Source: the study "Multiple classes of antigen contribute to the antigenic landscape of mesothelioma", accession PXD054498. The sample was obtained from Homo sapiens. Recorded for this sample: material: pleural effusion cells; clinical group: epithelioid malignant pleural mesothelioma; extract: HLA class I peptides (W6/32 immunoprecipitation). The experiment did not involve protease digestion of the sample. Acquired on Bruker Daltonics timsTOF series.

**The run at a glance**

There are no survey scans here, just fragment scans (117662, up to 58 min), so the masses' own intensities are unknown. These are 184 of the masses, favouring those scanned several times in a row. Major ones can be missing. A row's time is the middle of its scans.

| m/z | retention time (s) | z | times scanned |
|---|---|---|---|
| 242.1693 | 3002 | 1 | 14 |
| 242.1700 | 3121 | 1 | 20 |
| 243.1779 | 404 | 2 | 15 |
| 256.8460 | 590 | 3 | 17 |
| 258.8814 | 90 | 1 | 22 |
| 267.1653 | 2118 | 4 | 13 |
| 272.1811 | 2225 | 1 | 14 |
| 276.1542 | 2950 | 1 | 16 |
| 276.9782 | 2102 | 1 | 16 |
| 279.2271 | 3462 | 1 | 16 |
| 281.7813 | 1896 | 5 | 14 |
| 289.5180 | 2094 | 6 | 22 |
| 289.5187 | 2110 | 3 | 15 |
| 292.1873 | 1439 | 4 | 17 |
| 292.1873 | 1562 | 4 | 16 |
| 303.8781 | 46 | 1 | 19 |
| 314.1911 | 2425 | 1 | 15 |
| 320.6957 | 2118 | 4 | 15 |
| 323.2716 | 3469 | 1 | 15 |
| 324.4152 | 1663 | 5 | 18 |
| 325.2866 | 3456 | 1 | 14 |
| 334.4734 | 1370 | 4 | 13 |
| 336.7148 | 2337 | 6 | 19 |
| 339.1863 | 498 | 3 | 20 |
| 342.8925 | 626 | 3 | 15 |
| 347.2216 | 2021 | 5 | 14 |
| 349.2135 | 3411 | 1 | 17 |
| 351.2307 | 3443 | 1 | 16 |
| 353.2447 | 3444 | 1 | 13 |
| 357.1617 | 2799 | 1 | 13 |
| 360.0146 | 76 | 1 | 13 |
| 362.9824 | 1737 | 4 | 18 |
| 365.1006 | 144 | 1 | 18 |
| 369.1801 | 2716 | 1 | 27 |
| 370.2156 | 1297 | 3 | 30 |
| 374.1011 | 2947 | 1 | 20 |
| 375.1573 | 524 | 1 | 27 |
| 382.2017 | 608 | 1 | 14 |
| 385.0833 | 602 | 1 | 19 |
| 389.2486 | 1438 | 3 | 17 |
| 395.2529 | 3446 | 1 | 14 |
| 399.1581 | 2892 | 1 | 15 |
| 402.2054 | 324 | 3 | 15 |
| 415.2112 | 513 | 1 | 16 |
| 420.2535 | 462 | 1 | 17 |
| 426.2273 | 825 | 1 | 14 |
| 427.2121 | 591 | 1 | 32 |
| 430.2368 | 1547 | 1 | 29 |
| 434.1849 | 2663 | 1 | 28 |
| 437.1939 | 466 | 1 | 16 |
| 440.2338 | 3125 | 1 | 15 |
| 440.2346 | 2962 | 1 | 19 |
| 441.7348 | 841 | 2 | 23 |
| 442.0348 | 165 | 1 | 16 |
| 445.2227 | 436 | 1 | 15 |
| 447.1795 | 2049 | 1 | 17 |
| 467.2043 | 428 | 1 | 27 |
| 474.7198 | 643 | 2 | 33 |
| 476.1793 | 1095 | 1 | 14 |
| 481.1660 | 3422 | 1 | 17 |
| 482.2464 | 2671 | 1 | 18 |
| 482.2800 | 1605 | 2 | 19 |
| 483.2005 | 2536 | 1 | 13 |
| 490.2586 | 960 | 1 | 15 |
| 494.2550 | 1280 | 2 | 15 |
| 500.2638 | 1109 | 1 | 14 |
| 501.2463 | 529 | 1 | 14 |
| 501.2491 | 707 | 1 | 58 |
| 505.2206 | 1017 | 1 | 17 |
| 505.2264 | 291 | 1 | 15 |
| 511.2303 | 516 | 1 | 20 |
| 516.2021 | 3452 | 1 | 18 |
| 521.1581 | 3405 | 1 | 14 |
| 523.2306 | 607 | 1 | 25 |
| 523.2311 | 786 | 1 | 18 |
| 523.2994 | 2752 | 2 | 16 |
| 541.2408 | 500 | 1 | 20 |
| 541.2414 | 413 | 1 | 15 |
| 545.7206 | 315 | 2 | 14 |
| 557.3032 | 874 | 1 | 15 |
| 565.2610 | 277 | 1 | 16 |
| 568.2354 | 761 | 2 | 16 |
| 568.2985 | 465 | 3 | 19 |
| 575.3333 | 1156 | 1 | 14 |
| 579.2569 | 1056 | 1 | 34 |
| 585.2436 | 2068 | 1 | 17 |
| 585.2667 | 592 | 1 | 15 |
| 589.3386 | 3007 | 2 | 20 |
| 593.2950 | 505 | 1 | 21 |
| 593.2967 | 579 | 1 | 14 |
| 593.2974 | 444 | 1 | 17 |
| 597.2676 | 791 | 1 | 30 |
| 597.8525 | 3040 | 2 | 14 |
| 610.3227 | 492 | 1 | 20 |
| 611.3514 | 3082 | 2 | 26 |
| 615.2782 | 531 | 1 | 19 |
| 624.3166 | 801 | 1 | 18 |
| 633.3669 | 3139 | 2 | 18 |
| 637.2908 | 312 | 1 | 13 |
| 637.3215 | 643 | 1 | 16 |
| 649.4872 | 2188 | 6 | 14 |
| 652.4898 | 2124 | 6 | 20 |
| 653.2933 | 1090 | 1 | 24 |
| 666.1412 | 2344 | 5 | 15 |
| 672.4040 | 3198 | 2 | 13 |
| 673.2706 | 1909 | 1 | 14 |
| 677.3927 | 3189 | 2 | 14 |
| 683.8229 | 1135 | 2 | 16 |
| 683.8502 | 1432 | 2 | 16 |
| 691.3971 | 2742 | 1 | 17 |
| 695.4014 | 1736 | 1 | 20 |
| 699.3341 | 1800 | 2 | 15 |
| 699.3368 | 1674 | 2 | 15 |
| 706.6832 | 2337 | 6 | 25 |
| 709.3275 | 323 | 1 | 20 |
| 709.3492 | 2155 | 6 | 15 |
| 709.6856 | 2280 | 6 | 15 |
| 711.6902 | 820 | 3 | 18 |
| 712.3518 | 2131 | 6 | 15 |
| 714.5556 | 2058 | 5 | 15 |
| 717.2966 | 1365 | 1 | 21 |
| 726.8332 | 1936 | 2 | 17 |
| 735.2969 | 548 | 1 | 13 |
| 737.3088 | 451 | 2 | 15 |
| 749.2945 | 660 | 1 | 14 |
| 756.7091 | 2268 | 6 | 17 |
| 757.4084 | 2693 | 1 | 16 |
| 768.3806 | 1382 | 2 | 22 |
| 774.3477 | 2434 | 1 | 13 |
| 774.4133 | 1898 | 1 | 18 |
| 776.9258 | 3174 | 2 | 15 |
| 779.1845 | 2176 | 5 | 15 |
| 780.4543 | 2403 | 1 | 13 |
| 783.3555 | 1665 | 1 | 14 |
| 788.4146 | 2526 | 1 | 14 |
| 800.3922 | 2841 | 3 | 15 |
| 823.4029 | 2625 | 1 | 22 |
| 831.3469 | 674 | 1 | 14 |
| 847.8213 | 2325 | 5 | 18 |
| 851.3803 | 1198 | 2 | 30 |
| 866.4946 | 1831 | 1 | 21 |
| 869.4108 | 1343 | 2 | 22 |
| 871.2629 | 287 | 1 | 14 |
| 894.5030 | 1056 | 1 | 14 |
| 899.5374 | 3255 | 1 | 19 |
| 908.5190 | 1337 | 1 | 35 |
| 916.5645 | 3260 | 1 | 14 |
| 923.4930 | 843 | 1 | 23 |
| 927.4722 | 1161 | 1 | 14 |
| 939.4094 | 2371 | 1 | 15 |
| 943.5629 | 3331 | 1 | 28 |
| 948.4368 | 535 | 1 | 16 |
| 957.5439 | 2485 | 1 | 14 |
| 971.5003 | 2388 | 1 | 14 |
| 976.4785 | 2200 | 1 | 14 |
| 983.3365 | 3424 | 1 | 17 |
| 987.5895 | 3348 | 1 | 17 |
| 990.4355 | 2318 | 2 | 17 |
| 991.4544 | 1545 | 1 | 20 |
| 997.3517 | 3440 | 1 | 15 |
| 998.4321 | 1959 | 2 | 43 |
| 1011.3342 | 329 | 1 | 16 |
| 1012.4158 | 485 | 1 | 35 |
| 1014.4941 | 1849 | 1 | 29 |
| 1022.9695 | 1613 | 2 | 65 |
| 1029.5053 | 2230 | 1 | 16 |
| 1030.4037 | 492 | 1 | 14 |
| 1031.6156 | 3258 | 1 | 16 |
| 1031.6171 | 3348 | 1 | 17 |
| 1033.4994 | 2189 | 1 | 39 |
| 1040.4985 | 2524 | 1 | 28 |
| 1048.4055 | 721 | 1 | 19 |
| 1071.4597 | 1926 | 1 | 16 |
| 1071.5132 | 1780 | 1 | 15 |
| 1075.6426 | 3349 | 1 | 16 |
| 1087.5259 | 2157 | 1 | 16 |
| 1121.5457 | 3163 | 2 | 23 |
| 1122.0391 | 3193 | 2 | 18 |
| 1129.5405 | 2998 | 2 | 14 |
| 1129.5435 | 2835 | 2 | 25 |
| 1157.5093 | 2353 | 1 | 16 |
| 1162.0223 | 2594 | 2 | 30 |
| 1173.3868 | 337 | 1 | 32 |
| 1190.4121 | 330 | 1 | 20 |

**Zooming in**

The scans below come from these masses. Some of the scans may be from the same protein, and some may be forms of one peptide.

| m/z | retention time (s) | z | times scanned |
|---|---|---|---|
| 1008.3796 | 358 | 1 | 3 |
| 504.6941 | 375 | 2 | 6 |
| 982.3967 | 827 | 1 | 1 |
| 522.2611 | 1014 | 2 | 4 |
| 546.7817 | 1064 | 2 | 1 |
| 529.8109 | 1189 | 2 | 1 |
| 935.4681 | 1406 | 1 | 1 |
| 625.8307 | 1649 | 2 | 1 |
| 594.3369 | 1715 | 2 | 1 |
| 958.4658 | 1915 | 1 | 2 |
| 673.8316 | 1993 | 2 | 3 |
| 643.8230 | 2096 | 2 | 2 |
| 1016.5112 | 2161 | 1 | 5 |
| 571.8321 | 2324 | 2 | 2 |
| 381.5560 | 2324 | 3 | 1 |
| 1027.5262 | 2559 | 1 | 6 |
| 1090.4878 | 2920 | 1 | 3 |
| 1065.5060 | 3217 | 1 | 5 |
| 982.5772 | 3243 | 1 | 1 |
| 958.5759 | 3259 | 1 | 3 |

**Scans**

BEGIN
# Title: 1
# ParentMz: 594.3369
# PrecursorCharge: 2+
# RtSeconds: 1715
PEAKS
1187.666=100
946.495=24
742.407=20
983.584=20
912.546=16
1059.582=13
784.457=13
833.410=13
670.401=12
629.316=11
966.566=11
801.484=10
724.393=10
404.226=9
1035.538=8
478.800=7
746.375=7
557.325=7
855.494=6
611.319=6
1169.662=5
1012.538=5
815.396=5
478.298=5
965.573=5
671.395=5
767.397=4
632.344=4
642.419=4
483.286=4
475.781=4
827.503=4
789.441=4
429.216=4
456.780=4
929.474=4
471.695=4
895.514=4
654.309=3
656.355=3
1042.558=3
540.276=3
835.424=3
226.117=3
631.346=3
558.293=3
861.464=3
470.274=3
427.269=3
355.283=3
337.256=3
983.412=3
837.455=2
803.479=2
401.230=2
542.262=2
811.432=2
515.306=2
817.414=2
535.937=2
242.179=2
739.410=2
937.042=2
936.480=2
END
Ions assigned: 242.179 b(2), 337.256 b(3)-H2O, 404.226 y(3), 427.269 int(INKA), 456.780 b(8)^2, 483.286 b(9)-H2O^2, 557.325 b(5), 631.346 y(5), 642.419 a(6), 670.401 b(6), 671.395 b(6) iso1, 746.375 y(6), 784.457 b(7), 815.396 y(7)-H2O, 833.410 y(7), 895.514 b(8)-NH3, 912.546 b(8), 929.474 y(8)-NH3, 946.495 y(8), 965.573 b(9)-H2O, 966.566 b(9)-NH3, 983.584 b(9), 1042.558 y(9)-NH3, 1059.582 y(9), 1187.666 parent
Sequence: KLISDINKAW - 99%
Source protein: Spectrin beta chain, non-erythrocytic 1 (SPTBN1, Q01082)

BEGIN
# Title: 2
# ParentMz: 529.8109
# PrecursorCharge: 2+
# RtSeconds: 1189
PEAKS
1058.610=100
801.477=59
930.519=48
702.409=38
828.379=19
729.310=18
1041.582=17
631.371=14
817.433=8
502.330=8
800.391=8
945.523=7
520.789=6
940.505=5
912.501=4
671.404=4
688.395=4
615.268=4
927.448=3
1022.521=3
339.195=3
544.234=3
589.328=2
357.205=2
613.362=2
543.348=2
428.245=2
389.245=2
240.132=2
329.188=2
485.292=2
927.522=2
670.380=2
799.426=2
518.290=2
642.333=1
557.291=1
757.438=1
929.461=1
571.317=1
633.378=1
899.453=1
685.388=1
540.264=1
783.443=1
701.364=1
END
Ions assigned: 240.132 b(2)-H2O, 339.195 b(3)-H2O, 357.205 b(3), 389.245 y(3), 428.245 b(4), 502.330 y(4), 540.264 b(5)-NH3, 557.291 b(5), 613.362 y(5)-H2O, 631.371 y(5), 670.380 b(6), 685.388 y(6)-NH3, 702.409 y(6), 801.477 y(7), 912.501 y(8)-H2O, 927.522 b(8), 930.519 y(8), 1058.610 parent
Sequence: KEVAELTRL - 99%
Source protein: Spectrin beta chain, non-erythrocytic 1 (SPTBN1, Q01082)
Apparently also in the isolation window: REEEANVVL/2 at m/z 529.77, with 544.234 b(4), 615.268 b(5), 729.310 b(6), 828.379 b(7), 927.448 b(8)

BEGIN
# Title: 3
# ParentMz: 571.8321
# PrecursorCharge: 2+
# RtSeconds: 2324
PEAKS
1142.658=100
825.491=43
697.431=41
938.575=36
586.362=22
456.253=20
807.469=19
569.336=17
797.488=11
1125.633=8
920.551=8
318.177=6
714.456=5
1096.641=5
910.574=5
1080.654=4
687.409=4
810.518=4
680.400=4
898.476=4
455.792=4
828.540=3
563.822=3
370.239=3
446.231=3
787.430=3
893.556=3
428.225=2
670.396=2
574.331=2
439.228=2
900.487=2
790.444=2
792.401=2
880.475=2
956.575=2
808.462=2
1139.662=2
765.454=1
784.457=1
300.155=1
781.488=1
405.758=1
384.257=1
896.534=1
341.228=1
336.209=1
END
Ions assigned: 300.155 int(LAD), 318.177 y(2), 341.228 b(3), 370.239 int(LKQ), 428.225 y(3)-H2O, 439.228 b(4)-NH3, 446.231 y(3), 456.253 b(4), 569.336 b(5), 574.331 y(4), 670.396 y(5)-NH3, 680.400 b(6)-NH3, 687.409 y(5), 697.431 b(6), 797.488 a(7), 807.469 b(7)-H2O, 808.462 b(7)-NH3, 825.491 b(7), 910.574 a(8), 920.551 b(8)-H2O, 938.575 b(8), 1142.658 parent
Sequence: RLADLKQLW - 99%
Source protein: Spectrin beta chain, non-erythrocytic 1 (SPTBN1, Q01082)

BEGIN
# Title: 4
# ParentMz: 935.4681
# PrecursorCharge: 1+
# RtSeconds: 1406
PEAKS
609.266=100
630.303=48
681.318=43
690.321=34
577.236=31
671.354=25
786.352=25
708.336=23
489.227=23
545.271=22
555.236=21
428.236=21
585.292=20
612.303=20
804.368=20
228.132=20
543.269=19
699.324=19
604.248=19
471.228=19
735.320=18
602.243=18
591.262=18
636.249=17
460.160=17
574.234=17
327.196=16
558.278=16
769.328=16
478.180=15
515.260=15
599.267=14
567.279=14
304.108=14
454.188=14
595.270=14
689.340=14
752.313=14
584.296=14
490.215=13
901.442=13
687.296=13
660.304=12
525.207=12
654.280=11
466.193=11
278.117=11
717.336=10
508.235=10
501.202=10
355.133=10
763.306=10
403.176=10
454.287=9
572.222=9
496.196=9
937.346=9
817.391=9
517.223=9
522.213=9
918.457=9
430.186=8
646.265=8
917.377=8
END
Ions assigned: 228.132 b(2), 304.108 int(TDS), 327.196 b(3), 403.176 int(VTDS), 490.215 y(5)-H2O, 543.269 b(5), 591.262 y(6)-H2O, 609.266 y(6), 612.303 b(6)-H2O, 630.303 b(6), 689.340 a(7), 690.321 y(7)-H2O, 699.324 b(7)-H2O, 708.336 y(7), 717.336 b(7), 786.352 b(8)-H2O, 804.368 b(8)
Sequence: NIVTDSSSL - 99%
Source protein: Spectrin beta chain, non-erythrocytic 1 (SPTBN1, Q01082)

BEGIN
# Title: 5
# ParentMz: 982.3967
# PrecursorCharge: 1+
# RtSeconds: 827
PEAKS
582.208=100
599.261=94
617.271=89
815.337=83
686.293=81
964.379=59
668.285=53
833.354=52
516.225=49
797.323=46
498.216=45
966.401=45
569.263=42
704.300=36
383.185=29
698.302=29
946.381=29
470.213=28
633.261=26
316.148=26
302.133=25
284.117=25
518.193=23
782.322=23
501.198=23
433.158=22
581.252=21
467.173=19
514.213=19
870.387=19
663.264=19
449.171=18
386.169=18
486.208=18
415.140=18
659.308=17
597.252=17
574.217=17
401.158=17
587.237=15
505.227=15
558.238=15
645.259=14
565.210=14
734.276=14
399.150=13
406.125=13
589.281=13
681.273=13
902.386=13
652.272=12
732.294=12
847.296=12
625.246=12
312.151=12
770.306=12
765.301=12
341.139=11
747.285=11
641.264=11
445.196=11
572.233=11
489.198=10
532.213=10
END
Ions assigned: 302.133 b(3), 316.148 int(TVD), 383.185 b(4)-H2O, 433.158 int(DTSE), 445.196 int(ETVD), 449.171 y(4)-H2O, 467.173 y(4), 498.216 b(5)-H2O, 516.225 b(5), 582.208 y(5), 589.281 a(6), 599.261 b(6)-H2O, 617.271 b(6), 663.264 y(6)-H2O, 681.273 y(6), 686.293 b(7)-H2O, 704.300 b(7), 782.322 y(7), 815.337 b(8)-H2O, 833.354 b(8), 964.379 parent-H2O
Sequence: AETVDTSEM - 99%
Source protein: Spectrin beta chain, non-erythrocytic 1 (SPTBN1, Q01082)

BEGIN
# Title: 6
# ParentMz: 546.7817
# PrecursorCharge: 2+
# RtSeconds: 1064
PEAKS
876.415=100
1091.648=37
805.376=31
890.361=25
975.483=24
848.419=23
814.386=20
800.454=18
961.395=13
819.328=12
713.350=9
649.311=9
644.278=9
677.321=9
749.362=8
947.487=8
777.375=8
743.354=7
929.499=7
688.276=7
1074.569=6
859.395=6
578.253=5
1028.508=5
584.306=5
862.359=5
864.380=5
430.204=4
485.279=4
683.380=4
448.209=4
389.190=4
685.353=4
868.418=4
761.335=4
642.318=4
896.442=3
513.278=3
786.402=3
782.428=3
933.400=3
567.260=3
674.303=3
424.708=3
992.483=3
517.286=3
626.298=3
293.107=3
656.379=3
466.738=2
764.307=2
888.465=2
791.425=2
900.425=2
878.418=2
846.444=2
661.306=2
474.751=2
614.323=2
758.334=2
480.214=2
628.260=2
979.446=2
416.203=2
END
Ions assigned: 513.278 int(ERVQ), 578.253 b(4), 677.321 b(5), 777.375 a(6), 800.454 y(7), 805.376 b(6), 848.419 a(7), 859.395 b(7)-NH3, 876.415 b(7), 929.499 y(8), 947.487 a(8), 975.483 b(8)
Sequence: YEERVQAVV - 99%
Source protein: Spectrin beta chain, non-erythrocytic 1 (SPTBN1, Q01082)
Apparently also in the isolation window: SEAREDMAAL/2 at m/z 546.75, with 688.276 b(6), 819.328 b(7), 890.361 b(8), 961.395 b(9)

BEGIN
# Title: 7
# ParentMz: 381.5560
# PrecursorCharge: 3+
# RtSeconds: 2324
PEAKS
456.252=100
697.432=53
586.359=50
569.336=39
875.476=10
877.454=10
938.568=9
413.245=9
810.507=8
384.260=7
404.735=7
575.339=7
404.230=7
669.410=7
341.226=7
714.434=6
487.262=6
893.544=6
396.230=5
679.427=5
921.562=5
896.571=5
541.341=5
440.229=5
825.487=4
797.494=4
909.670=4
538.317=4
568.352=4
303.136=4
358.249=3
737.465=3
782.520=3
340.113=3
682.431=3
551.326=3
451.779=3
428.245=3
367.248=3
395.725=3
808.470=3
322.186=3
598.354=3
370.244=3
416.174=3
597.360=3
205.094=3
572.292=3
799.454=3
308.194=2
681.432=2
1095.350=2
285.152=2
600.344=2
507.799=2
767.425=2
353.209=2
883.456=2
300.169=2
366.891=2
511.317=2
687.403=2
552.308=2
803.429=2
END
The same neutral mass as scan 3, in a different charge state and at about the same time. Recurring here: that scan's b(3), b(4), b(5), b(6), b(7), b(8) and y(5).
Ions assigned: 205.094 y(1), 300.169 y(2)-H2O, 341.226 b(3), 370.244 int(LKQ), 404.735 b(7)-NH3^2, 413.245 b(7)^2, 428.245 int(ADLK), 456.252 b(4), 541.341 a(5), 551.326 b(5)-H2O, 552.308 b(5)-NH3, 569.336 b(5), 679.427 b(6)-H2O, 687.403 y(5), 697.432 b(6), 797.494 a(7), 808.470 b(7)-NH3, 825.487 b(7), 938.568 b(8)
Sequence: RLADLKQLW - 99%
Source protein: Spectrin beta chain, non-erythrocytic 1 (SPTBN1, Q01082)

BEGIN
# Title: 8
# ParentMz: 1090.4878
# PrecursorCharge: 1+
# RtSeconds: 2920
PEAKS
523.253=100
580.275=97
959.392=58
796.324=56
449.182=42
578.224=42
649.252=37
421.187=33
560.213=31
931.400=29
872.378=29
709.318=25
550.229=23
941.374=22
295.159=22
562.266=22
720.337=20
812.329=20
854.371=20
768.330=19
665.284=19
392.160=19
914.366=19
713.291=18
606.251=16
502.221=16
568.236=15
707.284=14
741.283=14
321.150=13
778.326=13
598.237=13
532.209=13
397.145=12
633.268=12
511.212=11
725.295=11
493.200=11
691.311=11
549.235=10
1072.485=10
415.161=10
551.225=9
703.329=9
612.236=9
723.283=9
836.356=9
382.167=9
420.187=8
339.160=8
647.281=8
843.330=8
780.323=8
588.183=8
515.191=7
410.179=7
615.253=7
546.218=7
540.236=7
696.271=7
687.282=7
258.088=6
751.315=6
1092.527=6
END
Ions assigned: 295.159 y(2), 382.167 b(3), 392.160 int(PMY), 415.161 int(EGPM), 449.182 int(GPMY), 493.200 b(4)-H2O, 511.212 b(4), 523.253 y(4), 540.236 a(5), 550.229 b(5)-H2O, 551.225 b(5)-H2O iso1, 568.236 b(5), 580.275 y(5), 647.281 b(6)-H2O, 665.284 b(6), 691.311 y(6)-H2O, 709.318 y(6), 768.330 a(7), 778.326 b(7)-H2O, 796.324 b(7), 854.371 y(7)-H2O, 872.378 y(7), 931.400 a(8), 941.374 b(8)-H2O, 959.392 b(8), 1072.485 parent-H2O
Sequence: FAYEGPMYL - 99%
Source protein: RING finger protein 145 (RNF145, Q96MT1)

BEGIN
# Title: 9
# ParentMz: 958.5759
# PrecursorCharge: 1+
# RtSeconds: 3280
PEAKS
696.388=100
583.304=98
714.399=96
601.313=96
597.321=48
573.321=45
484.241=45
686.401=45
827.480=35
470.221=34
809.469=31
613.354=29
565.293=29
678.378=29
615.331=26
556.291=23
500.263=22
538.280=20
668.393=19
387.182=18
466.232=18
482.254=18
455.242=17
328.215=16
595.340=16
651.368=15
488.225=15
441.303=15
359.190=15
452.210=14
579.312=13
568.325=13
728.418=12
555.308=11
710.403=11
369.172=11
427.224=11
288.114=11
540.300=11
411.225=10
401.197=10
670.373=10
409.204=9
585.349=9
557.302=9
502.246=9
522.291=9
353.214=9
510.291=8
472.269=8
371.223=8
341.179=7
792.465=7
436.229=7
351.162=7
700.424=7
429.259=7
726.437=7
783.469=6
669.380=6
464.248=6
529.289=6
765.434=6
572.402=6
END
Ions assigned: 288.114 b(3), 328.215 int(TLL), 359.190 a(4), 369.172 b(4)-H2O, 371.223 int(GVTL), 387.182 b(4), 441.303 int(TLLI), 470.221 b(5)-H2O, 488.225 b(5), 572.402 y(5), 573.321 a(6), 583.304 b(6)-H2O, 601.313 b(6), 686.401 a(7), 696.388 b(7)-H2O, 714.399 b(7), 809.469 b(8)-H2O, 827.480 b(8)
Sequence: TEGVTLLIL - 90% or EGSITLIIL - 5%
Source protein: RING finger protein 145 (RNF145, Q96MT1)

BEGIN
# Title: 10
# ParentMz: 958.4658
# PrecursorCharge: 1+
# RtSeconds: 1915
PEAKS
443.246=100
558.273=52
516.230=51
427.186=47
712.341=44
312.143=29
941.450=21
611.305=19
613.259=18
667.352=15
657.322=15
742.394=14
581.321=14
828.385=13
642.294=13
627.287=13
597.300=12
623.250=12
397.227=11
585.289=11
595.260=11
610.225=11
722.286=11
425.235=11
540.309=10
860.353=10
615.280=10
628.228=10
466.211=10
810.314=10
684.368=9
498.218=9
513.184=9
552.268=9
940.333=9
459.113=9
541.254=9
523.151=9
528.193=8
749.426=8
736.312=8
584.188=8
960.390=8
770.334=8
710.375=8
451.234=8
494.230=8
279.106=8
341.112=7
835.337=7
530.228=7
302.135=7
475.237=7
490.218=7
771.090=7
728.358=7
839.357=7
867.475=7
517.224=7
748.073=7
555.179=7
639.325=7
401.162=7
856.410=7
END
Ions assigned: 302.135 b(3), 425.235 y(4)-H2O, 443.246 y(4), 498.218 b(5)-H2O, 516.230 b(5), 558.273 y(5), 585.289 a(6), 595.260 b(6)-H2O, 613.259 b(6), 639.325 y(6)-H2O, 657.322 y(6), 710.375 y(7)-H2O, 712.341 b(7), 728.358 y(7), 941.450 parent-NH3
Sequence: TEAVDPVDL - 99%
Source protein: Dedicator of cytokinesis protein 7 (DOCK7, Q96N67)

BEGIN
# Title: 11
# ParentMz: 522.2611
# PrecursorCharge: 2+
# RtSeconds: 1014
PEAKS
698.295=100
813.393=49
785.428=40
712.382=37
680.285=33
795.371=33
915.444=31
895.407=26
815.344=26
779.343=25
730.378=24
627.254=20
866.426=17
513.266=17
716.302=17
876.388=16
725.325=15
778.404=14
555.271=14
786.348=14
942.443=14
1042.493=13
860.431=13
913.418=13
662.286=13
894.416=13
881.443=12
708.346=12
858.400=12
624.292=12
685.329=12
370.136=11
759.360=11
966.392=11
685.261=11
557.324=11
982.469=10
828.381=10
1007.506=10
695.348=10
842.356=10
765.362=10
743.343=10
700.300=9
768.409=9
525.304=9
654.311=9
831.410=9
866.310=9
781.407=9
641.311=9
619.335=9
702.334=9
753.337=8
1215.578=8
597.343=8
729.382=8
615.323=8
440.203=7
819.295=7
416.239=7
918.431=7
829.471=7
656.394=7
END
Ions assigned: 370.136 b(3)-H2O, 513.266 parent-H2O^2, 627.254 b(5)-H2O, 656.394 y(6), 698.295 b(6)-H2O, 716.302 b(6), 768.409 y(7)-NH3, 785.428 y(7), 795.371 b(7)-H2O, 813.393 b(7), 894.416 b(8)-H2O, 895.407 b(8)-NH3
Sequence: EEEEKAPVL - 99%
Source protein: Folliculin (FLCN, Q8NFG4)

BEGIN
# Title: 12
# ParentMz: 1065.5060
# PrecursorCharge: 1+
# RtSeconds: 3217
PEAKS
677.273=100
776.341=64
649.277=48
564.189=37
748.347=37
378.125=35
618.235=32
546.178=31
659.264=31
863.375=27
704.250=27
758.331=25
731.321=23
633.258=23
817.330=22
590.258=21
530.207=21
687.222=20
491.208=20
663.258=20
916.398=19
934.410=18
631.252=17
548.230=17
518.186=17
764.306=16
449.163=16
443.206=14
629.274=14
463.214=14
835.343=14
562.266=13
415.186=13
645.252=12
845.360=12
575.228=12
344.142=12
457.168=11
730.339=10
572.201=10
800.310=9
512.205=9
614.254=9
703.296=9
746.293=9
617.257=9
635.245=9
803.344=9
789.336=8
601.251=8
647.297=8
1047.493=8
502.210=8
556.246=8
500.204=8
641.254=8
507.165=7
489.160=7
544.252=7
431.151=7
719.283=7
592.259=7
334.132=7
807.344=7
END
Ions assigned: 344.142 int(DDL), 378.125 int(FDD), 443.206 int(DDLV), 449.163 b(4), 491.208 int(FDDL), 507.165 int(EFDD), 546.178 b(5)-H2O, 564.189 b(5), 649.277 a(6), 659.264 b(6)-H2O, 677.273 b(6), 748.347 a(7), 758.331 b(7)-H2O, 776.341 b(7), 845.360 b(8)-H2O, 863.375 b(8), 916.398 b(9)-H2O, 934.410 b(9), 1047.493 parent-H2O
Sequence: GEFDDLVSAL - 99%
Source protein: Disheveled-associated activator of morphogenesis 1 (DAAM1, Q9Y4D1) (or a close relative)

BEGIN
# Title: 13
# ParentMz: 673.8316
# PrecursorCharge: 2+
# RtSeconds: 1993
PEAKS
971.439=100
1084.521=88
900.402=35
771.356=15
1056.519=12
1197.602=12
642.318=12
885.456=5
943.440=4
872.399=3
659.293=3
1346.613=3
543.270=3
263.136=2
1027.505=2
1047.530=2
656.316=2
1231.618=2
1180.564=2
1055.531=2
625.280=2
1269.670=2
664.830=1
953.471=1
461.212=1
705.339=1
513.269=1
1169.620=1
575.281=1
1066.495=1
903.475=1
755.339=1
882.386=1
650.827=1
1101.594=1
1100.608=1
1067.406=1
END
Ions assigned: 263.136 y(2), 513.269 b(4), 625.280 b(5)-NH3, 642.318 b(5), 664.830 parent-H2O^2, 705.339 y(6), 771.356 b(6), 872.399 a(7), 882.386 b(7)-H2O, 900.402 b(7), 943.440 a(8), 971.439 b(8), 1056.519 a(9), 1066.495 b(9)-H2O, 1084.521 b(9), 1169.620 a(10), 1180.564 b(10)-NH3, 1197.602 b(10)
Sequence: RENLEEEAIIM - 99%
Source protein: NADH dehydrogenase [ubiquinone] 1 alpha subcomplex subunit 13 (NDUFA13, Q9P0J0)

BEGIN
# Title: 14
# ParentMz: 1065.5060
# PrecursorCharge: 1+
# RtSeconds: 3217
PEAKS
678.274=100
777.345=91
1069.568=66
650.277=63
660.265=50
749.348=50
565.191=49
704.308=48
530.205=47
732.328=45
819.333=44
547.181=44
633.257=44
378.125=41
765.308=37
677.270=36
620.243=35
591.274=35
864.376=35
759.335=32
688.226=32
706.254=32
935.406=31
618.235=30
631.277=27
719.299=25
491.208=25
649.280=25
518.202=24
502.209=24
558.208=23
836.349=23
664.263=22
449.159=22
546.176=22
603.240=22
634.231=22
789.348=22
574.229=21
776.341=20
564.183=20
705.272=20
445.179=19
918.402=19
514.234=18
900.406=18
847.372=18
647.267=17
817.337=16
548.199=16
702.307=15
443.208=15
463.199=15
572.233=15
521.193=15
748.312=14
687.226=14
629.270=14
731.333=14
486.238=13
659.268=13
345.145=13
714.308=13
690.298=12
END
Same precursor as scan 12 and at about the same time. Shared peaks include that scan's b(4), b(5), b(6) and b(7).
Ions assigned: 449.159 b(4), 546.176 b(5)-H2O, 564.183 b(5), 649.280 a(6), 659.268 b(6)-H2O, 677.270 b(6), 776.341 b(7)
Sequence: GEFDDLVSAL - 90%
Source protein: Disheveled-associated activator of morphogenesis 1 (DAAM1, Q9Y4D1) (or a close relative)

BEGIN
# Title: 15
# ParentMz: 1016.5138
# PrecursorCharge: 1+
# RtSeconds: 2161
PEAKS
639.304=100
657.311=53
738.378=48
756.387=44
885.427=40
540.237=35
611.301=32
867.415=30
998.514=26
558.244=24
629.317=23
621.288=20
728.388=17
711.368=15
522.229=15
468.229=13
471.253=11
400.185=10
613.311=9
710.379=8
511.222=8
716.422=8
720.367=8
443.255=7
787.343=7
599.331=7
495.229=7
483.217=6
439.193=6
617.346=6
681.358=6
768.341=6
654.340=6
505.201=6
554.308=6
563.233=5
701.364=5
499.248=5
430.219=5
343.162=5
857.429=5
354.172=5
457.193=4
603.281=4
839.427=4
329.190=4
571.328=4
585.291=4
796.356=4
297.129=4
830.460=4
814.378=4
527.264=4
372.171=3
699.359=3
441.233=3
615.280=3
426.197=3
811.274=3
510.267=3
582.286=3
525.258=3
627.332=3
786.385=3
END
Ions assigned: 343.162 int(EGGV), 400.185 b(5), 439.193 b(6)-H2O, 457.193 b(6), 540.237 b(7)-H2O, 558.244 b(7), 599.331 y(6)-H2O, 617.346 y(6), 629.317 a(8), 639.304 b(8)-H2O, 657.311 b(8), 716.422 y(7), 728.388 a(9), 738.378 b(9)-H2O, 756.387 b(9), 830.460 y(9), 857.429 a(10), 867.415 b(10)-H2O, 885.427 b(10), 998.514 parent-H2O
Sequence: GEGGVGTVVEL - 99%
Source protein: E3 ubiquitin-protein ligase MIB2 (MIB2, Q96AX9)

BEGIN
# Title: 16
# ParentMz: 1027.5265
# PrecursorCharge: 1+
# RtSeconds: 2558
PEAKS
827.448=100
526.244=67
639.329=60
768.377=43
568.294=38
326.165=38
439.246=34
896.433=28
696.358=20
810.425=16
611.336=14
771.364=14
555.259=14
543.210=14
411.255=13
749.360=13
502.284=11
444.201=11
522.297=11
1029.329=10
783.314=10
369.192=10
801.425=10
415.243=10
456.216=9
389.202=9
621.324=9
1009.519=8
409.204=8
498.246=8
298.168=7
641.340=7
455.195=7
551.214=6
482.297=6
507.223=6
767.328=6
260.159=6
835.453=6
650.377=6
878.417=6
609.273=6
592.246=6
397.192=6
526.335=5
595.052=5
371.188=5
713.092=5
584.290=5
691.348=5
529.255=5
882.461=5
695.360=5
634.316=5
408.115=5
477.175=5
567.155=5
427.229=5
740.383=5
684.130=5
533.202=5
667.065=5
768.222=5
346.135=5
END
Ions assigned: 260.159 y(2), 326.165 int(PDI), 371.188 y(3)-H2O, 389.202 y(3), 439.246 int(PDII), 498.246 a(5), 502.284 y(4), 526.244 b(5), 568.294 int(PDIIE), 611.336 a(6), 621.324 b(6)-H2O, 639.329 b(6), 696.358 int(PDIIEQ), 740.383 a(7), 768.377 b(7), 810.425 y(7)-NH3, 827.448 y(7), 878.417 b(8)-H2O, 896.433 b(8), 1009.519 parent-H2O
Sequence: AEPDIIEQL - 99%
Source protein: Kelch-like protein 7 (KLHL7, Q8IXQ5)

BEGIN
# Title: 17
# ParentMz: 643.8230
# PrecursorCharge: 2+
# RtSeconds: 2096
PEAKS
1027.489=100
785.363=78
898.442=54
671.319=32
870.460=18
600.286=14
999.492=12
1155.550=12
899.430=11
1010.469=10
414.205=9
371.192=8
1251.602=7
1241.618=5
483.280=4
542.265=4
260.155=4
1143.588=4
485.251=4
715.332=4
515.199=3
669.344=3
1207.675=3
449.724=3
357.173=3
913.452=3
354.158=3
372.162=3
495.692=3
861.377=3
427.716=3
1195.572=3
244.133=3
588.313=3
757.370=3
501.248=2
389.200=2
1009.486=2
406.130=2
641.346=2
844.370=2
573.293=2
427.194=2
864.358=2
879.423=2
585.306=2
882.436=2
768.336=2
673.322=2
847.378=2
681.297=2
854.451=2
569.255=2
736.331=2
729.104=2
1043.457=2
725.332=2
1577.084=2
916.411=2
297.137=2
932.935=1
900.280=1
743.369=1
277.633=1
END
Ions assigned: 260.155 y(2), 357.173 int(NLE), 371.192 y(3)-H2O, 372.162 int(WAN), 389.200 y(3), 414.205 b(3), 449.724 b(7)^2, 485.251 y(4)-NH3, 600.286 b(4), 669.344 y(6)-H2O, 671.319 b(5), 757.370 a(6), 768.336 b(6)-NH3, 785.363 b(6), 870.460 a(7), 898.442 b(7), 899.430 b(7) iso1, 999.492 a(8), 1009.486 b(8)-H2O, 1010.469 b(8)-NH3, 1027.489 b(8), 1155.550 b(9)
Sequence: REQWANLEQL - 99%
Source protein: Spectrin beta chain, non-erythrocytic 1 (SPTBN1, Q01082)

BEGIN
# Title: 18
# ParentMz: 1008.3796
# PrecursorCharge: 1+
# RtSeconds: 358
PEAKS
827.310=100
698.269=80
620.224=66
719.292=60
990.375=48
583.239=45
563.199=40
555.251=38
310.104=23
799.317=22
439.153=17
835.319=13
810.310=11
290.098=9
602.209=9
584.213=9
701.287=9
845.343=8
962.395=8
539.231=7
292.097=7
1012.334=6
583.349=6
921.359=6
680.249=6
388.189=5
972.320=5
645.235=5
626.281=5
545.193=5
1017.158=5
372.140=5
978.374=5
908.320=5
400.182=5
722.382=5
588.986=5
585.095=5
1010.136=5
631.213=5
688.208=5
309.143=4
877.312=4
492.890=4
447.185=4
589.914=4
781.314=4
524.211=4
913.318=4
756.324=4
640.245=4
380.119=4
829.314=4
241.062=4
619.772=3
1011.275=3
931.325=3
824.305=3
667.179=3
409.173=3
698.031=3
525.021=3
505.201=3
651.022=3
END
Ions assigned: 290.098 b(3), 409.173 int(DVGH), 439.153 int(GHDE), 545.193 y(4)-H2O, 555.251 a(6), 563.199 y(4), 583.239 b(6), 602.209 y(5)-H2O, 620.224 y(5), 680.249 b(7)-H2O, 698.269 b(7), 701.287 y(6)-H2O, 719.292 y(6), 799.317 a(8), 827.310 b(8), 921.359 y(8), 990.375 parent-H2O
Sequence: SSDVGHDEY - 99%
Source protein: Spectrin beta chain, non-erythrocytic 1 (SPTBN1, Q01082)

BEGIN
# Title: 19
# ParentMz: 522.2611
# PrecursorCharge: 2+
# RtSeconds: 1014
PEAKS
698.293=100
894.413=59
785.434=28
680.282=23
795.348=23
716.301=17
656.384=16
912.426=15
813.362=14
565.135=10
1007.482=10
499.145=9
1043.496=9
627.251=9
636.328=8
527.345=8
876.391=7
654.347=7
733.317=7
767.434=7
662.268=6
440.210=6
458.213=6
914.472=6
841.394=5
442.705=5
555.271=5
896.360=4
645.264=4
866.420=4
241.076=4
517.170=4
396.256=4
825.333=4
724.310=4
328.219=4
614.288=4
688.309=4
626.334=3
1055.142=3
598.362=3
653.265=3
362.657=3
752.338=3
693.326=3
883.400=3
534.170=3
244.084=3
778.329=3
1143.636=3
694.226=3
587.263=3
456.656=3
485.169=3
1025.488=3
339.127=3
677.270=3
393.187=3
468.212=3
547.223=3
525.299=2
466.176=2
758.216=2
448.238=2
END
Same precursor as scan 11 and at about the same time. Recurring here: scan 11's b(6), y(6) and y(7).
Ions assigned: 241.076 b(2)-H2O, 328.219 y(3), 396.256 int(KAPV), 458.213 int(EEKA), 517.170 b(4), 527.345 y(5), 627.251 b(5)-H2O, 645.264 b(5), 656.384 y(6), 688.309 a(6), 698.293 b(6)-H2O, 716.301 b(6), 767.434 y(7)-H2O, 785.434 y(7), 795.348 b(7)-H2O, 813.362 b(7), 894.413 b(8)-H2O, 912.426 b(8), 914.472 y(8)
Sequence: EEEEKAPVL - 99%
Source protein: Folliculin (FLCN, Q8NFG4)

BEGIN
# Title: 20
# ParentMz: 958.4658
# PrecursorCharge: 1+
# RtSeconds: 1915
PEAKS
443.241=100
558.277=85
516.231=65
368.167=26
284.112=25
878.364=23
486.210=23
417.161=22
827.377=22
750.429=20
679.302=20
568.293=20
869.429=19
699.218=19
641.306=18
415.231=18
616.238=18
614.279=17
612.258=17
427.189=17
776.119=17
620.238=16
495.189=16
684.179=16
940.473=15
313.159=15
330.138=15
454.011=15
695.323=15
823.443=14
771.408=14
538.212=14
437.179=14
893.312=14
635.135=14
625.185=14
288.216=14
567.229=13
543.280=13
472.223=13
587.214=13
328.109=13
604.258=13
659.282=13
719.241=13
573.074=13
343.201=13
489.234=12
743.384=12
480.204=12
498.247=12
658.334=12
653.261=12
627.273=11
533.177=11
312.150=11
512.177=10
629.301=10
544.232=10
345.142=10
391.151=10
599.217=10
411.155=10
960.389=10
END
Same precursor as scan 10 and at about the same time. The peaks in common include scan 10's b(5), y(4) and y(5).
Ions assigned: 312.150 int(VDP), 427.189 int(DPVD), 443.241 y(4), 516.231 b(5), 558.277 y(5), 827.377 b(8), 940.473 parent-H2O
Sequence: TEAVDPVDL - 90% or LTDIDPDVA - 5%
Source protein: Dedicator of cytokinesis protein 7 (DOCK7, Q96N67)

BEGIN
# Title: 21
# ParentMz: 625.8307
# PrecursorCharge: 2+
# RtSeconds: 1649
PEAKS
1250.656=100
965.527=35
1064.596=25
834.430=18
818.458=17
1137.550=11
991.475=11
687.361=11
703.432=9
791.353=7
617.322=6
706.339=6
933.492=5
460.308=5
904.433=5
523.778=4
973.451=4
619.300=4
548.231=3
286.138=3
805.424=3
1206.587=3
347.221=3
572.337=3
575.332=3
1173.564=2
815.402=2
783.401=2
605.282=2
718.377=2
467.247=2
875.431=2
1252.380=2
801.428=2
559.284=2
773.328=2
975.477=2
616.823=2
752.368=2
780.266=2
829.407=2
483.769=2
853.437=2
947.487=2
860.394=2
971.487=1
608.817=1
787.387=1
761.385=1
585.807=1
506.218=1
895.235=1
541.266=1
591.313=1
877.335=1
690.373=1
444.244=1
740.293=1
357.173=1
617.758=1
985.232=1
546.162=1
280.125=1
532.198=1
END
Ions assigned: 286.138 b(3), 347.221 y(3), 444.244 int(KDLS), 460.308 y(4), 506.218 int(FDKD), 548.231 b(5), 575.332 y(5), 616.823 parent-H2O^2, 617.322 parent-NH3^2, 703.432 y(6), 791.353 b(7), 801.428 y(7)-NH3, 818.458 y(7), 904.433 b(8), 965.527 y(8), 973.451 b(9)-H2O, 991.475 b(9), 1064.596 y(9), 1250.656 parent
Sequence: GEVFDKDLSKL - 99%
Source protein: Disheveled-associated activator of morphogenesis 1 (DAAM1, Q9Y4D1)

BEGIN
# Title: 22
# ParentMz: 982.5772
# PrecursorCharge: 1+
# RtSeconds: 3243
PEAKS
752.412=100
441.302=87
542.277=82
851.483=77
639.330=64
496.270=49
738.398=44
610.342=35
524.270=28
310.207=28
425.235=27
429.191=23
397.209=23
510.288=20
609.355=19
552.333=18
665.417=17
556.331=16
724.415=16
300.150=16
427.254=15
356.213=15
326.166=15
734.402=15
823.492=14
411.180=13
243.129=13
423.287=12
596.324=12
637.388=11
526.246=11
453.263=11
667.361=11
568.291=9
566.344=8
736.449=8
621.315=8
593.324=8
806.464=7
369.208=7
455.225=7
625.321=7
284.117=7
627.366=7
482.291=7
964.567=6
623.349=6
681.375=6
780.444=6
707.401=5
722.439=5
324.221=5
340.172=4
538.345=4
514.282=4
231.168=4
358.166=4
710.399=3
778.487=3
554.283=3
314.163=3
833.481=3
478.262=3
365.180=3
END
Ions assigned: 231.168 y(2), 243.129 b(2), 284.117 int(ADP), 300.150 int(IAD), 310.207 int(PIV), 314.163 int(EIA), 326.166 int(DPI), 356.213 b(3), 397.209 int(IADP), 423.287 y(4)-H2O, 425.235 int(DPIV), 427.254 b(4), 429.191 int(EIAD), 441.302 y(4), 514.282 a(5), 524.270 b(5)-H2O, 542.277 b(5), 556.331 y(5), 609.355 y(6)-H2O, 621.315 b(6)-H2O, 627.366 y(6), 639.330 b(6), 722.439 y(7)-H2O, 724.415 a(7), 734.402 b(7)-H2O, 752.412 b(7), 823.492 a(8), 833.481 b(8)-H2O, 851.483 b(8), 964.567 parent-H2O
Sequence: LEIADPIVL - 99%
Source protein: RING finger protein 145 (RNF145, Q96MT1)

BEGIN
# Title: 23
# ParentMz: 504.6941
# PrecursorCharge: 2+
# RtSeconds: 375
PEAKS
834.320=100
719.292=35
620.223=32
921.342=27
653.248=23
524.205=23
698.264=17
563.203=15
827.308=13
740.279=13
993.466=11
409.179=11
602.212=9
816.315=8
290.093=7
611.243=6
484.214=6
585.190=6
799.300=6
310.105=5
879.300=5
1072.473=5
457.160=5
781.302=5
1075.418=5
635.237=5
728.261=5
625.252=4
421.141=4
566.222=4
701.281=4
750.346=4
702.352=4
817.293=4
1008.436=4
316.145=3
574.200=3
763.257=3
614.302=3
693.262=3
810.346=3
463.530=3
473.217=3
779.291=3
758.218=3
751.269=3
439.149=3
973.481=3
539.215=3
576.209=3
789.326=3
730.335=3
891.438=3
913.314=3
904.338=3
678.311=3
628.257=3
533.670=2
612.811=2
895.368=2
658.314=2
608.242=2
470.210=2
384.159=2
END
The same neutral mass as scan 18, in a different charge state and at about the same time. Recurring here: that scan's b(3), b(7), b(8), y(4), y(5), y(6) and y(8).
Ions assigned: 290.093 b(3), 409.179 int(DVGH), 439.149 int(GHDE), 563.203 y(4), 602.212 y(5)-H2O, 620.223 y(5), 698.264 b(7), 701.281 y(6)-H2O, 719.292 y(6), 816.315 y(7)-H2O, 827.308 b(8), 834.320 y(7), 921.342 y(8)
Sequence: SSDVGHDEY - 99%
Source protein: Spectrin beta chain, non-erythrocytic 1 (SPTBN1, Q01082)

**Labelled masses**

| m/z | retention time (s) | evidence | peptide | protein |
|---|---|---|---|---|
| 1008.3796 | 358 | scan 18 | SSDVGHDEY | SPTBN1 |
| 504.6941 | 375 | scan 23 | SSDVGHDEY | SPTBN1 |
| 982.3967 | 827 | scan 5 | AETVDTSEM | SPTBN1 |
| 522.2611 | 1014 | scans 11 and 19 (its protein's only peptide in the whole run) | EEEEKAPVL | FLCN (rests on one peptide) |
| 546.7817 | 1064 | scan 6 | YEERVQAVV | SPTBN1 |
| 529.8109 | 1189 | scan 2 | KEVAELTRL | SPTBN1 |
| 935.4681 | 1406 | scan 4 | NIVTDSSSL | SPTBN1 |
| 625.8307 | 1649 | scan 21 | GEVFDKDLSKL | DAAM1 |
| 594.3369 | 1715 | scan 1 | KLISDINKAW | SPTBN1 |
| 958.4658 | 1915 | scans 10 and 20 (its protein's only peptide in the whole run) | TEAVDPVDL | DOCK7 (rests on one peptide) |
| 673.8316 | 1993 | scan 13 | RENLEEEAIIM | NDUFA13 |
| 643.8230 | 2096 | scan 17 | REQWANLEQL | SPTBN1 |
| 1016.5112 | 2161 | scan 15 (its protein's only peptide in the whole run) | GEGGVGTVVEL | MIB2 (rests on one peptide) |
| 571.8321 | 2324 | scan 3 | RLADLKQLW | SPTBN1 |
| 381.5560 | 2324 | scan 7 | RLADLKQLW | SPTBN1 |
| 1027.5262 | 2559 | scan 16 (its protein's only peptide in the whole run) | AEPDIIEQL | KLHL7 (rests on one peptide) |
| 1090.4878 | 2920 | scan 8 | FAYEGPMYL | RNF145 |
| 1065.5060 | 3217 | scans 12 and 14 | GEFDDLVSAL | DAAM1 (or a close relative) |
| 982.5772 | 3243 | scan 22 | LEIADPIVL | RNF145 |
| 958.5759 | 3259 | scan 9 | TEGVTLLIL | RNF145 |

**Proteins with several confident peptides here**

- Scans 1, 2, 3, 4, 5, 6, 7, 17, 18 and 23: 8 peptides of Spectrin beta chain, non-erythrocytic 1 (SPTBN1, Q01082). These scans cover residues 387-396, 474-482, 723-732, 769-777, 832-840, 1550-1558, 1566-1574 and 2142-2150 of its 2364 residues.
- Scans 8, 9 and 22: 3 peptides of RING finger protein 145 (RNF145, Q96MT1). These scans cover residues 107-115, 316-324 and 358-366 of its 663 residues.
- Scans 12, 14 and 21: 2 peptides of Disheveled-associated activator of morphogenesis 1 (DAAM1, Q9Y4D1). These scans cover residues 1031-1040 and 1043-1053 of its 1078 residues. 1 of the peptides could also come from a close relative.